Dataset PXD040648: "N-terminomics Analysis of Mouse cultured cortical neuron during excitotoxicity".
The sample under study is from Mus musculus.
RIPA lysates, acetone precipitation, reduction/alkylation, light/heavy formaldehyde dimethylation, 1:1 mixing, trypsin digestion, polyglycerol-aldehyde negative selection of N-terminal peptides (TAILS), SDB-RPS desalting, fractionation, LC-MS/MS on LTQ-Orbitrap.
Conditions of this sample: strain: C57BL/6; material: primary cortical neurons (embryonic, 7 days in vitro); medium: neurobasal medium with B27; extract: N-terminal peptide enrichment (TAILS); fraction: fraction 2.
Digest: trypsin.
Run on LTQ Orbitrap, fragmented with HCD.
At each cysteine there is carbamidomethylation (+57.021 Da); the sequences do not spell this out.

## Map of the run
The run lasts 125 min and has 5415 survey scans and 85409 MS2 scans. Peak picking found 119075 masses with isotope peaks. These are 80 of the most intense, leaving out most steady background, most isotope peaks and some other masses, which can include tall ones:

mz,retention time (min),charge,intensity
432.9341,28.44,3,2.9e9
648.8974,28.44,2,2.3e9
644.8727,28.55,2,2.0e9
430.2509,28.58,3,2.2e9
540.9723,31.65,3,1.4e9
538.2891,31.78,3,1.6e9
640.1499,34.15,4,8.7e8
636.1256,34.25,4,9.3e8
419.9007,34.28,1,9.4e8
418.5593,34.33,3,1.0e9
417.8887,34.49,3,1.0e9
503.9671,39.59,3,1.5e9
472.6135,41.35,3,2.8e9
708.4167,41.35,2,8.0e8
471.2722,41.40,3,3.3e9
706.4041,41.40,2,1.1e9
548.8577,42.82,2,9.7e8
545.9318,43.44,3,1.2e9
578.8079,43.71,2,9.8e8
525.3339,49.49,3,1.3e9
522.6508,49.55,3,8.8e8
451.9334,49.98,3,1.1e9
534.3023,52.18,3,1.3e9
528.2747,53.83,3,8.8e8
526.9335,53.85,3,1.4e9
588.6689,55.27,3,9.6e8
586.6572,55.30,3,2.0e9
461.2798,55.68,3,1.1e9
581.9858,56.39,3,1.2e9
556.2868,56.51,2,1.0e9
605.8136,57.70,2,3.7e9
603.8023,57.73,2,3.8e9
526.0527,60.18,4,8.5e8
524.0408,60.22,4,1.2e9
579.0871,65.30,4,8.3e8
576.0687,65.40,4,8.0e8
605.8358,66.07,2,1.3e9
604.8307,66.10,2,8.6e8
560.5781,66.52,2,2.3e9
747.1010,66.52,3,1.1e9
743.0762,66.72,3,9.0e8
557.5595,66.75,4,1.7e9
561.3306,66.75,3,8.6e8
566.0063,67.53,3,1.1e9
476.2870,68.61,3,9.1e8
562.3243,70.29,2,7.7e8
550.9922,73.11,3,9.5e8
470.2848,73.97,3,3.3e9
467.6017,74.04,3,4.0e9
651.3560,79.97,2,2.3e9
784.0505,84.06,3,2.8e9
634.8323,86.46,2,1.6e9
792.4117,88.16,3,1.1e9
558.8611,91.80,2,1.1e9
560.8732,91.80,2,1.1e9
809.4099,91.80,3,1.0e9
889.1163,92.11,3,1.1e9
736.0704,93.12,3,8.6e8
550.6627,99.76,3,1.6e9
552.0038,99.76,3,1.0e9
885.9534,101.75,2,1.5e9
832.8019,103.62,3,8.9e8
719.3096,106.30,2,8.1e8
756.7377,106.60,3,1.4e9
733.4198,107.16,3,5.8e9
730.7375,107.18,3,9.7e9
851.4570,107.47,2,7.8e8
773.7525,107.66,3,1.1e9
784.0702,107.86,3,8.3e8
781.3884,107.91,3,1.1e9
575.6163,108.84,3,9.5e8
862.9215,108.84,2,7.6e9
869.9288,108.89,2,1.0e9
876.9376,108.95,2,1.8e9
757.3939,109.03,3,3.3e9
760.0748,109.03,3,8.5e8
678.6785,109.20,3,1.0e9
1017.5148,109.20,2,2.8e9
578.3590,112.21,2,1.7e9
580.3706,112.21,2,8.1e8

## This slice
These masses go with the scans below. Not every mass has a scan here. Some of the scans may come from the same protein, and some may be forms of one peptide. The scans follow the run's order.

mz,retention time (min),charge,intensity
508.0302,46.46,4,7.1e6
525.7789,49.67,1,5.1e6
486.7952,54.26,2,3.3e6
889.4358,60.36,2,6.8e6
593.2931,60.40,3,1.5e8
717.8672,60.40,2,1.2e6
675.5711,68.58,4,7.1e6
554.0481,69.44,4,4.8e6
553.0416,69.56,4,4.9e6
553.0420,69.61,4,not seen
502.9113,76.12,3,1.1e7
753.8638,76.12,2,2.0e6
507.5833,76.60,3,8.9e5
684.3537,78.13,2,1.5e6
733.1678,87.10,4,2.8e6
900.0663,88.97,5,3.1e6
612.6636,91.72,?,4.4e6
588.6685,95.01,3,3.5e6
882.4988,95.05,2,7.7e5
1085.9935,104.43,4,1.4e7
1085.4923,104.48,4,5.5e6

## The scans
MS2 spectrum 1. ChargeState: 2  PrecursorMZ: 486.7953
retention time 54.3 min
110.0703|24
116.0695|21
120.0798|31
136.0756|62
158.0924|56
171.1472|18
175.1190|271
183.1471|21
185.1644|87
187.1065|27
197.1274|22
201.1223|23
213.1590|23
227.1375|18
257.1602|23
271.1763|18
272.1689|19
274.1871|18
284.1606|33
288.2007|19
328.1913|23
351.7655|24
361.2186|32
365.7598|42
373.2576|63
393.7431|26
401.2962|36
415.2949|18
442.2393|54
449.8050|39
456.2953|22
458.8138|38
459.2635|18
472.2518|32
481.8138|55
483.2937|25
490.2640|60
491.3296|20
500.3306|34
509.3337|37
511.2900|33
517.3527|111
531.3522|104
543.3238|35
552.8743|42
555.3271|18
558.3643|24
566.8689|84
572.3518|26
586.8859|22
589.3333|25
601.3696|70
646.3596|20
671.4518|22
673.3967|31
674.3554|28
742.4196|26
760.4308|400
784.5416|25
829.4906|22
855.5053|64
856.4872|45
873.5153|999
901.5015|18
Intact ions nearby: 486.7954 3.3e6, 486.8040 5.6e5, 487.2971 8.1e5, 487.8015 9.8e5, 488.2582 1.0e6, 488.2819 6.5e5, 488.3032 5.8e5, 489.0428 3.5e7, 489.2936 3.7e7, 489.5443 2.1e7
Identified fragments: y1 +R (175.12), y2 +L (288.20), y4 +NG (459.26), y5 +L (572.35), y6 +T (673.40), y7 +S (760.43), y8 +I (873.52), b2 +[+28.0313]-AI (213.16), y1-17 (158.09), y2-17 (271.18), y4-17 (442.24), y5-17 (555.33), y7-18 (742.42), y8-18 (855.51), y8-17 (856.49), a2 (185.16), internal IS (201.12)
Sequence: [+28.0313]-AISTLNGLR
Certainty: 0.90
From: ELAV-like protein 1 (Elavl1, P70372)

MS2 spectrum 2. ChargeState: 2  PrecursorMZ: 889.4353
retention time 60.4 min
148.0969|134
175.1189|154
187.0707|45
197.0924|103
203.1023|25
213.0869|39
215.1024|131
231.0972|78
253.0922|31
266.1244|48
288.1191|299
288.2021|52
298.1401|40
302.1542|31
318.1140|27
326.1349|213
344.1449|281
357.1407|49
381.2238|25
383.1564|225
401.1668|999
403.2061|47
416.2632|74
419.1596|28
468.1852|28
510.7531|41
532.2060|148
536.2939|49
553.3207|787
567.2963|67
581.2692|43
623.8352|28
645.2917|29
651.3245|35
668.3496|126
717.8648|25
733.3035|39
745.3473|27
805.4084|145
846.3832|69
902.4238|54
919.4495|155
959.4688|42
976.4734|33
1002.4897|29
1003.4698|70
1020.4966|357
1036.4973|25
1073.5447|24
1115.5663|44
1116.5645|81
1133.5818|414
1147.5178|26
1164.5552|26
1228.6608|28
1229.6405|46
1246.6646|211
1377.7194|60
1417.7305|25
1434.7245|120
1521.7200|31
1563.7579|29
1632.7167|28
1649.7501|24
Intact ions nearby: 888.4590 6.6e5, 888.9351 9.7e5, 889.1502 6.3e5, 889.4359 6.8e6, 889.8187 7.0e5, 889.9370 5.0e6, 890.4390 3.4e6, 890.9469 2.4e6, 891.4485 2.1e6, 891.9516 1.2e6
Identified fragments: y1 +R (175.12), y2 +I (288.20), y3 +Q (416.26), y4 +H (553.32), y5 +D (668.35), y6 +H (805.41), y7 +N (919.45), y8 +T (1020.50), y8^2 (510.75), y9 +L (1133.58), y9^2 (567.30), y10 +I (1246.66), y10^2 (623.84), y11 +M (1377.72), y12 +G (1434.72), y12^2 (717.86), y13 +E (1563.76), b2 +[+42.0106]-AT (215.10), b3 +E (344.14), b4 +G (401.17), b5 +M (532.21), b6 +I (645.29), y4-17 (536.29), y5-17 (651.32), y7-17 (902.42), y8-18 (1002.49), y8-17 (1003.47), y9-18 (1115.57), y9-17 (1116.56), y10-18 (1228.66), y10-17 (1229.64), b2-18 (197.09), b3-18 (326.13), b4-18 (383.16), internal EG (187.07), internal TE-28 (203.10), internal TE-18 (213.09), internal TE (231.10), internal HD (253.09), internal HQ (266.12), internal TEG (288.12), internal GMI (302.15), internal EGM (318.11), internal TEGM (419.16), internal TNHD (468.19)
Sequence: [+42.0106]-ATEGMILTNHDHQIR
Certainty: 0.99
From: Gephyrin (Gphn, Q8BUV3)

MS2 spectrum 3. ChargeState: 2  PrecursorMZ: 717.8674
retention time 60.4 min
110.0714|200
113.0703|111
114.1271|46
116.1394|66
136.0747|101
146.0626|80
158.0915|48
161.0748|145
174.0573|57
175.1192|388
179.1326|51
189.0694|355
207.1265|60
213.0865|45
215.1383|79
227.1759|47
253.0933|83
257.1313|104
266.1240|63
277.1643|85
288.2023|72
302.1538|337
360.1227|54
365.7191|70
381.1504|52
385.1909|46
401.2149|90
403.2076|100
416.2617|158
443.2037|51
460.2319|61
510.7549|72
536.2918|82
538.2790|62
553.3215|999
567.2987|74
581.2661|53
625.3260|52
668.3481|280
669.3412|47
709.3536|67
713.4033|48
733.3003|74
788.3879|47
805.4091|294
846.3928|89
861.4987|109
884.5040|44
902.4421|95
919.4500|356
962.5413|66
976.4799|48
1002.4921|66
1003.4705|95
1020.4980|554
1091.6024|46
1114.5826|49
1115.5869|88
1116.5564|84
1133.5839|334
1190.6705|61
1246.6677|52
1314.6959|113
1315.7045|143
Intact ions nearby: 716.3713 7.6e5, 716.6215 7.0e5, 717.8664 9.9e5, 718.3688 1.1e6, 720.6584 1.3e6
Against scan 2, the neutral mass is about 343.14 Da lighter. The peaks in common include scan 2's y5, y6, y7, y8, y8^2, y9, y9^2 and y10. Shifted by that mass: scan 2's b5 to 189.07 (b2 here), b6 to 302.15 (b3 here).
Identified fragments: y1 +R (175.12), y2 +I (288.20), y3 +Q (416.26), y4 +H (553.32), y5 +D (668.35), y6 +H (805.41), y6^2 (403.21), y7 +N (919.45), y7^2 (460.23), y8 +T (1020.50), y8^2 (510.75), y9 +L (1133.58), y9^2 (567.30), y10 +I (1246.67), b2 +GM (189.07), b3 +I (302.15), y1-17 (158.09), y4-17 (536.29), y6-17 (788.39), y8-18 (1002.49), y8-17 (1003.47), y9-17 (1116.56), a2 (161.07), p-17^2 (709.35), internal LT (215.14), internal IL (227.18), internal HD (253.09), internal HQ (266.12), internal DHQ (381.15), imm(H) (110.07)
Sequence: GMILTNHDHQIR
Certainty: 0.99
From: Gephyrin (Gphn, Q8BUV3)

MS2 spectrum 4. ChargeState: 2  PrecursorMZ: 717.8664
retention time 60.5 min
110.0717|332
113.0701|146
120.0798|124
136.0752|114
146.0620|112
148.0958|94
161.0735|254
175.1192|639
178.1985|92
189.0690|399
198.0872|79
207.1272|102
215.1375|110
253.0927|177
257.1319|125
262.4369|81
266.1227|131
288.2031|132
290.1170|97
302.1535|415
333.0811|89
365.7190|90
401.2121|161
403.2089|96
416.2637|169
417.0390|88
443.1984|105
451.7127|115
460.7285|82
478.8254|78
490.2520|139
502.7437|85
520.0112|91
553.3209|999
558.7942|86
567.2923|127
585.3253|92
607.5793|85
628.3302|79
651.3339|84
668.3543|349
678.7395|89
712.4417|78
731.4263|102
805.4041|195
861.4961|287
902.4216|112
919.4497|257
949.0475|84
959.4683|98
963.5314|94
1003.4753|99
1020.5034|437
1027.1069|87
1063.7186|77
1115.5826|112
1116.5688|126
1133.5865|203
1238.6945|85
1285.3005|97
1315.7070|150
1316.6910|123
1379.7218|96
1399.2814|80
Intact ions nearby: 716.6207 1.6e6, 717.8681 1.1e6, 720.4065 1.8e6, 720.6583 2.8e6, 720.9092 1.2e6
Same precursor as scan 3 and at about the same time. Shared peaks include that scan's y4, y5, y6, y6^2, y7, y8, y9 and y9^2.
Identified fragments: y1 +R (175.12), y2 +I (288.20), y3 +Q (416.26), y4 +H (553.32), y5 +D (668.35), y6 +H (805.40), y6^2 (403.21), y7 +N (919.45), y8 +T (1020.50), y9 +L (1133.59), y9^2 (567.29), b2 +GM (189.07), b3 +I (302.15), y5-17 (651.33), y7-17 (902.42), y7-17^2 (451.71), y8-17 (1003.48), y9-18 (1115.58), y9-17 (1116.57), a2 (161.07), internal LT (215.14), internal HD (253.09), internal HQ (266.12), imm(H) (110.07)
Sequence: GMILTNHDHQIR
Certainty: 0.99
From: Gephyrin (Gphn, Q8BUV3)

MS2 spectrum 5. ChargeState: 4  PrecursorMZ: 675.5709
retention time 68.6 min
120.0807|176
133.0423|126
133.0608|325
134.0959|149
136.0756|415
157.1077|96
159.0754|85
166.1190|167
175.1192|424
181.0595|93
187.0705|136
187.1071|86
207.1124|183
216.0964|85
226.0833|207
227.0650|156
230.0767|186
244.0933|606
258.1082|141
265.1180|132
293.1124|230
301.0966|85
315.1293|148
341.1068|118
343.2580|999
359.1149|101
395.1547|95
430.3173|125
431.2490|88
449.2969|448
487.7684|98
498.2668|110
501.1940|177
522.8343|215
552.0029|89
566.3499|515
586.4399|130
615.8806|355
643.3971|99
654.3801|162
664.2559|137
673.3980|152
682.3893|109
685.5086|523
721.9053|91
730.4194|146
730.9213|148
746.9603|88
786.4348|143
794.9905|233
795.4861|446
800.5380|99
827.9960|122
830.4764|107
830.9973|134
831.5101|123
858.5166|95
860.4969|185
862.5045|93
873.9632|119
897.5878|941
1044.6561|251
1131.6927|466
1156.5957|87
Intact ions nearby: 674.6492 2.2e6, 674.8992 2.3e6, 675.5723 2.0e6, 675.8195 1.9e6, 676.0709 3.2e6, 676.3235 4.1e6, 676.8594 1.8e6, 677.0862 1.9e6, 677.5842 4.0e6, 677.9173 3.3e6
Identified fragments: y1 +R (175.12), y3 +K[+28.0313]V (430.32), y4 +K[+28.0313] (586.44), y5 +V (685.51), y5^2 (343.26), y6 +D (800.54), y7 +P (897.59), y7^2 (449.30), y8 +F (1044.66), y8^2 (522.83), y9 +S (1131.69), y9^2 (566.35), y10^2 +V (615.88), y11^2 +D (673.40), y12^2 +N (730.42), y15^2 +SAE (873.96), b2 +DQ (244.09), b3 +A (315.13), b5 +GE (501.19), b6 +Y (664.26), y1-18 (157.11), y12-17^2 (721.91), y13-17^2 (786.43), b2-18 (226.08), b2-17 (227.07), a2 (216.10), internal SA (159.08), internal GE (187.07), internal VS (187.11), internal ND (230.08), internal AGE (258.11), internal EY-28 (265.12), internal EY (293.11), imm(F) (120.08), imm(C(cam)) (133.04), imm(Y) (136.08), y12^2 iso1 (730.92)
Sequence: DQAGEYECSAENDVSFPDVK[+28.0313]K[+28.0313]VR
Certainty: 0.90
From: Neuronal growth regulator 1 (Negr1, Q80Z24)

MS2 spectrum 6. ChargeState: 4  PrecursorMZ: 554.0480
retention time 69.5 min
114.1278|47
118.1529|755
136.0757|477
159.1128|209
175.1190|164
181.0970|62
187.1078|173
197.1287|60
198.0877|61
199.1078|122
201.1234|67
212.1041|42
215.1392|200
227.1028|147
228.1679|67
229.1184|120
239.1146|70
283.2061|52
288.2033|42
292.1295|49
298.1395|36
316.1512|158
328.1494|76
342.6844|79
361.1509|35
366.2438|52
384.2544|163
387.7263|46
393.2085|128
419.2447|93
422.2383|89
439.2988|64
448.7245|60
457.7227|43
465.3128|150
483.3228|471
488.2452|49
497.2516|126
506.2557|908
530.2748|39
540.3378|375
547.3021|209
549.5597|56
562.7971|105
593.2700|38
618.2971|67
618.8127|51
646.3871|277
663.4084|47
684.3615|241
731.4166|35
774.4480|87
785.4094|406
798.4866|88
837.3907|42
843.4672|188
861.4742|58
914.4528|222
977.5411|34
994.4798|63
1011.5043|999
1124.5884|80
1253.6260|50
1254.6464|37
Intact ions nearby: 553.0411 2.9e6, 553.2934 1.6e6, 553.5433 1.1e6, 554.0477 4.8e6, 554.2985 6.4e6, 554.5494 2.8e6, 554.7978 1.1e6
Identified fragments: y1 +R (175.12), y2 +L (288.20), y3 +M (419.24), y4 +Q (547.30), y5 +H (684.36), y5^2 (342.68), y6 +T (785.41), y6^2 (393.21), y7 +E (914.45), y8 +P (1011.50), y8^2 (506.26), y9 +L (1124.59), y9^2 (562.80), y10 +E (1253.63), b2 +[+32.0564]-LH (283.21), b3 +T (384.25), b4 +V (483.32), b5 +Y (646.39), b6 +Q (774.45), b6^2 (387.73), b7 +S (861.47), y4-17 (530.27), y7-18^2 (448.72), y8-17 (994.48), y8-18^2 (497.25), b3-18 (366.24), b4-18 (465.31), b7-18 (843.47), b7-18^2 (422.24), a1 (118.15), internal SV-28 (159.11), internal SV (187.11), internal PE-28 (199.11), internal TV (201.12), internal PE (227.10), internal VE (229.12), internal HT (239.11), internal YQ (292.13), internal SVE-18 (298.14), internal SVE (316.15), internal PET (328.15), internal PETHQ (593.27), imm(Y) (136.08)
Sequence: [+32.0564]-LHTVYQSVELPETHQMLR
Certainty: 0.90
From: Short-chain specific acyl-CoA dehydrogenase, mitochondrial (Acads, Q07417)

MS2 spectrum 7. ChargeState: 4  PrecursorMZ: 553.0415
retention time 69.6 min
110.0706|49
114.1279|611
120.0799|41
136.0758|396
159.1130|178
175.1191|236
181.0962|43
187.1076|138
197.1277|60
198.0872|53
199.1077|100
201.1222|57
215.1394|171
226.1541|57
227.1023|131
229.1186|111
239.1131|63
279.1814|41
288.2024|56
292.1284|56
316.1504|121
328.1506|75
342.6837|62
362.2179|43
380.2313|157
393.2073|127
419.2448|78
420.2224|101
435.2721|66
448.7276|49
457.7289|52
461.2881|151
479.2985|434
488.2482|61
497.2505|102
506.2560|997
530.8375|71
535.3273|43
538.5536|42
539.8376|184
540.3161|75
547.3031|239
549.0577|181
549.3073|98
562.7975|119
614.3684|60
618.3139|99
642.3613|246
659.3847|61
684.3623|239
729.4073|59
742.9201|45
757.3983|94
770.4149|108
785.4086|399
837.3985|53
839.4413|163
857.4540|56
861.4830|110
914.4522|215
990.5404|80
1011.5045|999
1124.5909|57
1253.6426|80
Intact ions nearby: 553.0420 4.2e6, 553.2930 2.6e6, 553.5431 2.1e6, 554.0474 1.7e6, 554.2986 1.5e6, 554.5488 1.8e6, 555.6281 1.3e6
Relative to scan 6, the neutral mass is about 4.03 Da lighter. Shared peaks include that scan's y6, y6^2, y7, y8, y8^2, y9, y9^2 and y10. Shifted by that mass: scan 6's b2 to 279.18, b3 to 380.23, b4 to 479.30, b5 to 642.36, b6 to 770.41.
Identified fragments: y1 +R (175.12), y2 +L (288.20), y3 +M (419.24), y4 +Q (547.30), y5 +H (684.36), y5^2 (342.68), y6 +T (785.41), y6^2 (393.21), y7 +E (914.45), y7^2 (457.73), y8 +P (1011.50), y8^2 (506.26), y9 +L (1124.59), y9^2 (562.80), y10 +E (1253.64), b2 +[+28.0313]-LH (279.18), b3 +T (380.23), b4 +V (479.30), b5 +Y (642.36), b6 +Q (770.41), b7 +S (857.45), y7-18^2 (448.73), y8-18^2 (497.25), y10-18^2 (618.31), b3-18 (362.22), b4-18 (461.29), b7-18 (839.44), b7-18^2 (420.22), a1 (114.13), a5 (614.37), internal SV-28 (159.11), internal SV (187.11), internal PE-28 (199.11), internal TV (201.12), internal PE (227.10), internal VE (229.12), internal HT (239.11), internal YQ (292.13), internal SVE (316.15), internal PET (328.15), imm(H) (110.07), imm(Y) (136.08)
Sequence: [+28.0313]-LHTVYQSVELPETHQMLR
Certainty: 0.90
From: Short-chain specific acyl-CoA dehydrogenase, mitochondrial (Acads, Q07417)

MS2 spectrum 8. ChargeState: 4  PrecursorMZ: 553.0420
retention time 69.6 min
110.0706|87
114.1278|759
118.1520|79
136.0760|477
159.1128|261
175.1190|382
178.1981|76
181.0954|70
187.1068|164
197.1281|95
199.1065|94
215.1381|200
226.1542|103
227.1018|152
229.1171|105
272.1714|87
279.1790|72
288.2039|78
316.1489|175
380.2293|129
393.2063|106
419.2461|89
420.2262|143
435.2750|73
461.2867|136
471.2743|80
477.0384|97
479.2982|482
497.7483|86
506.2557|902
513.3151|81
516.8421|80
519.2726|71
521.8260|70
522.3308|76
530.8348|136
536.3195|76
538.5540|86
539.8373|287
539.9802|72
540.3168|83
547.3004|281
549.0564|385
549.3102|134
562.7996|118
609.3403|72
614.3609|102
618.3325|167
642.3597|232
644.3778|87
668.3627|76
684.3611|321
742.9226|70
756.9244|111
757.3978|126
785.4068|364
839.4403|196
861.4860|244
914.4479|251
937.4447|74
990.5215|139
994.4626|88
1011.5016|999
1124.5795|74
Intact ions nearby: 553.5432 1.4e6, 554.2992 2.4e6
The same precursor as scan 7 and at about the same time. The peaks in common include scan 7's y5, y6, y6^2, y7, y8, y8^2, y9 and y9^2.
Identified fragments: y1 +R (175.12), y2 +L (288.20), y3 +M (419.25), y4 +Q (547.30), y5 +H (684.36), y6 +T (785.41), y6^2 (393.21), y7 +E (914.45), y8 +P (1011.50), y8^2 (506.26), y9 +L (1124.58), y9^2 (562.80), b2 +[+28.0313]-LH (279.18), b3 +T (380.23), b4 +V (479.30), b5 +Y (642.36), y8-17 (994.46), y8-17^2 (497.75), b4-18 (461.29), b7-18 (839.44), b7-18^2 (420.23), a1 (114.13), a5 (614.36), internal SV-28 (159.11), internal SV (187.11), internal PE-28 (199.11), internal PE (227.10), internal VE (229.12), internal SVE (316.15), imm(H) (110.07), imm(Y) (136.08)
Sequence: [+28.0313]-LHTVYQSVELPETHQMLR
Certainty: 0.90
From: Short-chain specific acyl-CoA dehydrogenase, mitochondrial (Acads, Q07417)

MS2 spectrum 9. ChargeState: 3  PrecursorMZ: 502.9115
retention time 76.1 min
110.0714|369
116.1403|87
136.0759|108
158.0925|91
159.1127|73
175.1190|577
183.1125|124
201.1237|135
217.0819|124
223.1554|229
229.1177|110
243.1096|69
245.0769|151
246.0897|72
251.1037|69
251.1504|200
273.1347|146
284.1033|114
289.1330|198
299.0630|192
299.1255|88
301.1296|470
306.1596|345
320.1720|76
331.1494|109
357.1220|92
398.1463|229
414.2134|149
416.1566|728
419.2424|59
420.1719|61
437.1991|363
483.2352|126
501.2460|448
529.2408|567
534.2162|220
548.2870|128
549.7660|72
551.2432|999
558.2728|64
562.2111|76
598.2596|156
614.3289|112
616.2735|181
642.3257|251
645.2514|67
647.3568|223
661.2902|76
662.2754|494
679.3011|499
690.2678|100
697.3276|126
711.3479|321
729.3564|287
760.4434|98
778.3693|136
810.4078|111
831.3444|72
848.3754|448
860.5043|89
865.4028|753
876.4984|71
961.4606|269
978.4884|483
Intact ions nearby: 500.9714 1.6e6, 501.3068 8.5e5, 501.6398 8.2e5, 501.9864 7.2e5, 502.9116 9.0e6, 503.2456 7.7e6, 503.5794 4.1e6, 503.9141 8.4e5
Identified fragments: y1 +R (175.12), y2 +M (306.16), y3 +M (437.20), y4 +N (551.24), y5 +Q (679.30), y6 +V (778.37), y7 +S (865.40), y8 +I (978.49), y9^2 +H (558.27), y11^2 +DY (697.33), b2 +LD (229.12), b4 +YH (529.24), b5 +I (642.33), b6 +S (729.36), y1-17 (158.09), y2-17 (289.13), y3-17 (420.17), y4-17 (534.22), y5-17 (662.28), y7-17 (848.38), y8-17 (961.46), y9-17^2 (549.77), b6-18 (711.35), b7-18 (810.41), a2 (201.12), a4 (501.25), a5 (614.33), internal HI-28 (223.16), internal QN (243.11), internal NM (246.09), internal HI (251.15), internal YH-28 (273.13), internal YH (301.13), internal YHI (414.21), internal DYH (416.16), imm(H) (110.07), imm(Y) (136.08)
Sequence: LDYHISVQNMMR
Certainty: 0.99
From: ATP synthase peripheral stalk subunit b, mitochondrial (Atp5pb, Q9CQQ7)

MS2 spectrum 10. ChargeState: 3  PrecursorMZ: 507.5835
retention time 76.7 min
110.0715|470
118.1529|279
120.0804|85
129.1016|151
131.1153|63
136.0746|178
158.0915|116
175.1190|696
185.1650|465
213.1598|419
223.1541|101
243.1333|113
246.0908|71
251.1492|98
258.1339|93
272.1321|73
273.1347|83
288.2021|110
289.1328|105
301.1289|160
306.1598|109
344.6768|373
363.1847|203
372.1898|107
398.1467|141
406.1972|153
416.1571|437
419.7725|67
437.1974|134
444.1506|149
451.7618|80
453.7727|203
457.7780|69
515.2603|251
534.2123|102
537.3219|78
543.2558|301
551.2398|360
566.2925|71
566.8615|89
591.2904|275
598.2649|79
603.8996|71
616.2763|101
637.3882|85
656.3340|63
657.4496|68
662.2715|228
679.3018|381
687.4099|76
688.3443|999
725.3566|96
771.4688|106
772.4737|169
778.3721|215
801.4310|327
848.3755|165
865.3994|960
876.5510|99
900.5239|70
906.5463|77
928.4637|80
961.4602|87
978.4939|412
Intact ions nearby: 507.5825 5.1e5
Identified fragments: none made
Sequence: no confident match

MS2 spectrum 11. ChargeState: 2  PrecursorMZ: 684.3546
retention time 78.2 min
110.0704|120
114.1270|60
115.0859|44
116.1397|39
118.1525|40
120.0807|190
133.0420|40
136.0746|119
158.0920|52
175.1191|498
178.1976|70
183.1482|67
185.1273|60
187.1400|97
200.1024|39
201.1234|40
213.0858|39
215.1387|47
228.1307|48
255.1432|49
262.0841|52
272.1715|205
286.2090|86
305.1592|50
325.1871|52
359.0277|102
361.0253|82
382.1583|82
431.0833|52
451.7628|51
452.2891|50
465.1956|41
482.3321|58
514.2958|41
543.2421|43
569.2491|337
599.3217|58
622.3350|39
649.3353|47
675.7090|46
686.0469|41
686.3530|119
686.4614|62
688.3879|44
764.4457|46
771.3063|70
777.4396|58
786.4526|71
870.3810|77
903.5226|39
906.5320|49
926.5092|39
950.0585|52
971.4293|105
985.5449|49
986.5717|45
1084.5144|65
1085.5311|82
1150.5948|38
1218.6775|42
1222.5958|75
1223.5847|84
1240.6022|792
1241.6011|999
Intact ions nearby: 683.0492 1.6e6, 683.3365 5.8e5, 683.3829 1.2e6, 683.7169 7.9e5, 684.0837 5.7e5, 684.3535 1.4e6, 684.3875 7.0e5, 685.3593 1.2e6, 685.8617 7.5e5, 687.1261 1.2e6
Identified fragments: y1 +R (175.12), y4 +SCF (569.25), y6 +SD (771.31), y7 +V (870.38), y8 +T (971.43), y9 +L (1084.51), y11 +GV (1240.60), b2 +[+28.0313]-VG (185.13), y1-17 (158.09), y2-17 (305.16), y3-17 (465.20), y11-18 (1222.60), y11-17 (1223.58), imm(F) (120.08), imm(C(cam)) (133.04), y11 iso1 (1241.60)
Sequence: [+28.0313]-VGVLTVSDSCFR
Certainty: 0.90
From: Gephyrin (Gphn, Q8BUV3)

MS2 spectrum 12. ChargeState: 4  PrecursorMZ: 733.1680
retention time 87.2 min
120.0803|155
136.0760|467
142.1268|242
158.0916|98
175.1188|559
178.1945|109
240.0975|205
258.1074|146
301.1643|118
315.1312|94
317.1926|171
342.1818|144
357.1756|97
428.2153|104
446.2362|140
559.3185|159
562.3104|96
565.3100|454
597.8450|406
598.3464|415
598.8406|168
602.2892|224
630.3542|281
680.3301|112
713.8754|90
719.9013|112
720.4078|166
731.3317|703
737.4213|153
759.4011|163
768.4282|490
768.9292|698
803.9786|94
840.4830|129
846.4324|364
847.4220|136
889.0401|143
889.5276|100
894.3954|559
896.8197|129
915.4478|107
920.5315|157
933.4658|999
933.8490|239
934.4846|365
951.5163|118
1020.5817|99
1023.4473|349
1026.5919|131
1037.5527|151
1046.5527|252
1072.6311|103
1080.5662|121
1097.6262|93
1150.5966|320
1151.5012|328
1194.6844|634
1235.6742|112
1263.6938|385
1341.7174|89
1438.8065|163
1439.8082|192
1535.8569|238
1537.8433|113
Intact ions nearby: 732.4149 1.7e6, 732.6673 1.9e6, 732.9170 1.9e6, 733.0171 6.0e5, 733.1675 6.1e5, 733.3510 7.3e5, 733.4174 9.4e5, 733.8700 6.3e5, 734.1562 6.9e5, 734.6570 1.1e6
Identified fragments: y1 +R (175.12), y5 (565.31), y6 +D (680.33), y7 +K[+32.0564] (840.48), y9 +SV (1026.59), y10 +A (1097.63), y11 +P (1194.68), y11^2 (597.85), y13 +PF (1438.81), y13^2 (719.90), y14 +P (1535.86), y14^2 (768.43), y1-17 (158.09), b13-18^2 (737.42), internal AQD (315.13), internal PPF (342.18), internal LAQD (428.22), imm(F) (120.08), imm(Y) (136.08), y11^2 iso1 (598.35), y13^2 iso1 (720.41), y14^2 iso1 (768.93), y13 iso1 (1439.81)
Sequence: [+32.0564]-VLAQDVYAK[+32.0564]DNLPPFPASVK[+32.0564]DGYAVR
Certainty: 0.40
Alternative assignments: none of these (0.60)
From: Gephyrin (Gphn, Q8BUV3), if the peptide is right

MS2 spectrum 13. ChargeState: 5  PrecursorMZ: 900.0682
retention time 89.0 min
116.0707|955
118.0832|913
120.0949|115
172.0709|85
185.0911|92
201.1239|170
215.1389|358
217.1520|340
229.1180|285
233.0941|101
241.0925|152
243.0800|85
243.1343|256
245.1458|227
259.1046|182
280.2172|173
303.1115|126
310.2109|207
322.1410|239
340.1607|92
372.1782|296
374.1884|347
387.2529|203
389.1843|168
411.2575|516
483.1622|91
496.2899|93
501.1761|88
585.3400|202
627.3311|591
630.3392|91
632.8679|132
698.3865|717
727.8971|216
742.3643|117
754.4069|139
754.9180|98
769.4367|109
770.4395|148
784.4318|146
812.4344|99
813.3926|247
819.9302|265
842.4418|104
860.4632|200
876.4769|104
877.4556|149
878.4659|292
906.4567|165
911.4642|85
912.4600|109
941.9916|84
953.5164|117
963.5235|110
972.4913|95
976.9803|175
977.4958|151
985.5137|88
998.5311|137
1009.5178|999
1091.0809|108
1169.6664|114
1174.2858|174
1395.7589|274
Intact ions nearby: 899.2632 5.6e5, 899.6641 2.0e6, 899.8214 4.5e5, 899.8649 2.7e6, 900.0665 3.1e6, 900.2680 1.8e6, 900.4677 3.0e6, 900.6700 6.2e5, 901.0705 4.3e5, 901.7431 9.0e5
Identified fragments: y2 +K[+32.0564]M (310.21), y3 +T (411.26), y5 +SE (627.33), y6 +D (742.36), y7 +A (813.39), y8 +V (912.46), y9 +P (1009.52), y10 +K[+32.0564] (1169.67), y10^2 (585.34), y12 +PE (1395.76), y12^2 (698.39), y14^2 +NE (819.93), y15^2 +D (877.46), y17^2 +AQ (976.98), b9 (977.50), y13-17^2 (754.41), a1 (120.09), internal GNS-18 (241.09), internal GNS (259.10), internal MGN (303.11), internal IEE (372.18), internal PEK[+32.0564] (387.25), internal PYQ (389.18)
Sequence: [+32.0564]-DVEMGNSVIEENEMK[+32.0564]K[+32.0564]PYQLIAQDNEPEK[+32.0564]PVADSETK[+32.0564]M
Certainty: 0.40
Alternative assignments: none of these (0.60)
From: Excitatory amino acid transporter 1 (Slc1a3, P56564), if the peptide is right

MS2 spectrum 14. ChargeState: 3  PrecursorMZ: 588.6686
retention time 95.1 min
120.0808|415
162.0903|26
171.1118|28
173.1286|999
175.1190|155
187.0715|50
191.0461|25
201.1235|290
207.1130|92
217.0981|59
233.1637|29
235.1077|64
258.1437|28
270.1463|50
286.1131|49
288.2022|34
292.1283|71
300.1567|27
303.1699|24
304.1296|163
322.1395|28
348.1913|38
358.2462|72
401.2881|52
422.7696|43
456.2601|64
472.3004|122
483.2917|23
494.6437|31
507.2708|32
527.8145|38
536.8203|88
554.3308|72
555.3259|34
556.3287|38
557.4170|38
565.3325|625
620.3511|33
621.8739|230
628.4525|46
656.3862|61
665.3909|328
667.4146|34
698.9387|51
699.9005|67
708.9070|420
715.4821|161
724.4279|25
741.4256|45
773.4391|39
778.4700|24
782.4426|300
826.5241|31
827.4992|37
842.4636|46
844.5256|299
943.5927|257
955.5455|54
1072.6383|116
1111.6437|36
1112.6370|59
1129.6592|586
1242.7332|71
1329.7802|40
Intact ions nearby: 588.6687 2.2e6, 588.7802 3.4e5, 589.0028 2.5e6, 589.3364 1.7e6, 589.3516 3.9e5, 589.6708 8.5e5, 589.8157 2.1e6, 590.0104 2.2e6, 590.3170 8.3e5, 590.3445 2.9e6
Identified fragments: y1 +R (175.12), y2 +I (288.20), y3 +L (401.29), y4 +K[+28.0313] (557.42), y5 +A (628.45), y6 +S (715.48), y6^2 (358.25), y7 +E (844.53), y7^2 (422.77), y8 +V (943.59), y8^2 (472.30), y9 +E (1072.64), y9^2 (536.82), y10 +G (1129.66), y10^2 (565.33), y11 +I (1242.73), y11^2 (621.87), y12 +S (1329.78), y12^2 (665.39), y13^2 +S (708.91), y14^2 +F (782.44), b2 +SL (201.12), b3 +F (348.19), y7-18 (826.52), y7-17 (827.50), y9-18^2 (527.81), y10-18 (1111.64), y10-17 (1112.64), y10-18^2 (556.33), y12-18^2 (656.39), y13-18^2 (699.90), y14-18^2 (773.44), a2 (173.13), internal IG (171.11), internal GE (187.07), internal FS-28 (207.11), internal FS-18 (217.10), internal FS (235.11), internal SIG (258.14), internal IGE (300.16), internal FSS-18 (304.13), internal FSS (322.14), imm(F) (120.08)
Sequence: SLFSSIGEVESAK[+28.0313]LIR
Certainty: 0.90
From: ELAV-like protein 1 (Elavl1, P70372)

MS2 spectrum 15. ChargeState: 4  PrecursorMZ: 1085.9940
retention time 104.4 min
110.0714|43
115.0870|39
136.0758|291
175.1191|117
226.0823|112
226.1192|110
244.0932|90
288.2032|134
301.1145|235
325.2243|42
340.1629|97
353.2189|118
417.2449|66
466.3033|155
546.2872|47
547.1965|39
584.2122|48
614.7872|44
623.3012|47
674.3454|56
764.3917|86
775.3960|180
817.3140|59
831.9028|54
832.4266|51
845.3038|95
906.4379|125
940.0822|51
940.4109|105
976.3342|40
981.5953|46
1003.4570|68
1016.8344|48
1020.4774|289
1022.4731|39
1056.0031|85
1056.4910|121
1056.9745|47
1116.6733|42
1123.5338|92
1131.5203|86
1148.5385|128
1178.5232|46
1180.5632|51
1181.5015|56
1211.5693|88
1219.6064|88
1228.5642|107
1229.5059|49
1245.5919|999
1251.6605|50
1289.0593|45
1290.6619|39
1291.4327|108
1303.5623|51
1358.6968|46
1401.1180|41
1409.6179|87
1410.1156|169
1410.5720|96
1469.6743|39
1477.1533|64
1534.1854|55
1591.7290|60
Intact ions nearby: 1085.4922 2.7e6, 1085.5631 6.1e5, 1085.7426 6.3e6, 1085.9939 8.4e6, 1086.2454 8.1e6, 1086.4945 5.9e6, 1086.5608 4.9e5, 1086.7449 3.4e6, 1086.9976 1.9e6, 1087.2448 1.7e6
Identified fragments: none made
Sequence: unidentified

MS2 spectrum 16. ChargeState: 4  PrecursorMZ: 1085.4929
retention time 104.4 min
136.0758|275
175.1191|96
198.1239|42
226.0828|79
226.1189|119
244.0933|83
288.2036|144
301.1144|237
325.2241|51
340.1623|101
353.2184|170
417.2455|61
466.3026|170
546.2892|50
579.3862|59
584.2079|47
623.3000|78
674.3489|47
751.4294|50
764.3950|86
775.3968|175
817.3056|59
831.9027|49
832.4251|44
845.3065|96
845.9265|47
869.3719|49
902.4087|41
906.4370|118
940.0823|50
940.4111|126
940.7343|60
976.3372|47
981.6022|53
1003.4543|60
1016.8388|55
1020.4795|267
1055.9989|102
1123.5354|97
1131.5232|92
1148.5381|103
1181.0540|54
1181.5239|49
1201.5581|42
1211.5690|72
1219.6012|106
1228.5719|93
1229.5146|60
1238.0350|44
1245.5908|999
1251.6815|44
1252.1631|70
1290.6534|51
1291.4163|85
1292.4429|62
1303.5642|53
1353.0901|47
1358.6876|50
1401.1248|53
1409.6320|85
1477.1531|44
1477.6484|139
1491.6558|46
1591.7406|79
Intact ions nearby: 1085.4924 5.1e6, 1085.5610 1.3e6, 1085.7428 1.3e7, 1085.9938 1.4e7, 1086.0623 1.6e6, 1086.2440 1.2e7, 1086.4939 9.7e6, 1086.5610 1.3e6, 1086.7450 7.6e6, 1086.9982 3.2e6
Identified fragments: y1 +R (175.12), y2 +L (288.20), y3 +E (417.25), y4 +E (546.29), y5 +Q (674.35), y6 +T (775.40), y7 +M (906.44), y8 +N (1020.48), y9 +Q (1148.54), y10 +P (1245.59), y10^2 (623.30), y11 +L (1358.69), y25^3 (1016.84), b2 +[+42.0106]-SN (244.09), b3 +G (301.11), b7 (845.31), b24^3 (940.08), y8-17 (1003.45), y10-17 (1228.57), b2-18 (226.08), internal PQ-28 (198.12), internal PQ (226.12), internal PQN (340.16), imm(Y) (136.08), b24^3 iso1 (940.41)
Sequence: [+42.0106]-SNGYEDHMAEDCRDDIGRTNLIVNYLPQNMTQEELR
Certainty: 0.90
From: ELAV-like protein 1 (Elavl1, P70372)

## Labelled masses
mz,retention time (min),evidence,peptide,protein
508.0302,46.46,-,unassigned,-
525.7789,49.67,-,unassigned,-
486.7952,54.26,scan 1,[+28.0313]-AISTLNGLR,Elavl1
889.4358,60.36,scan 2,[+42.0106]-ATEGMILTNHDHQIR,Gphn
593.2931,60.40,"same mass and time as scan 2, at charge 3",[+42.0106]-ATEGMILTNHDHQIR,Gphn
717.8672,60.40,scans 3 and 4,GMILTNHDHQIR,Gphn
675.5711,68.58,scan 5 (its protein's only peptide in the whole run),DQAGEYECSAENDVSFPDVK[+28.0313]K[+28.0313]VR,Negr1 (rests on one peptide)
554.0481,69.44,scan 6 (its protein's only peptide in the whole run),[+32.0564]-LHTVYQSVELPETHQMLR,Acads (rests on one peptide)
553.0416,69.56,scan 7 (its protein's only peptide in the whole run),[+28.0313]-LHTVYQSVELPETHQMLR,Acads (rests on one peptide)
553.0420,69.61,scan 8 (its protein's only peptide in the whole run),[+28.0313]-LHTVYQSVELPETHQMLR,Acads (rests on one peptide)
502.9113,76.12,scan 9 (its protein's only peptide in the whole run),LDYHISVQNMMR,Atp5pb (rests on one peptide)
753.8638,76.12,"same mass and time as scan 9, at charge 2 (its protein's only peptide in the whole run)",LDYHISVQNMMR,Atp5pb (rests on one peptide)
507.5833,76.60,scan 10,unassigned,-
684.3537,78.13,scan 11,[+28.0313]-VGVLTVSDSCFR,Gphn
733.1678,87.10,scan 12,[+32.0564]-VLAQDVYAK[+32.0564]DNLPPFPASVK[+32.0564]DGYAVR (only a guess),"Gphn, if the peptide is right"
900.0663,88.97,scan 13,[+32.0564]-DVEMGNSVIEENEMK[+32.0564]K[+32.0564]PYQLIAQDNEPEK[+32.0564]PVADSETK[+32.0564]M (only a guess),"Slc1a3, if the peptide is right"
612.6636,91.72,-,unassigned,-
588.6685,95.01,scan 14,SLFSSIGEVESAK[+28.0313]LIR,Elavl1
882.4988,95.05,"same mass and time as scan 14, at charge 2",SLFSSIGEVESAK[+28.0313]LIR,Elavl1
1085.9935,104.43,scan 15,unassigned,-
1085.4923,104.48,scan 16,[+42.0106]-SNGYEDHMAEDCRDDIGRTNLIVNYLPQNMTQEELR,Elavl1

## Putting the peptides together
- Scans 1, 14 and 16: 3 peptides of ELAV-like protein 1 (Elavl1, P70372). These scans cover residues 2-53 and 77-85 of its 326 residues.
- Scans 2, 3, 4 and 11: 3 peptides of Gephyrin (Gphn, Q8BUV3). These scans cover residues 2-28 of its 769 residues. Scan 12 may belong here too.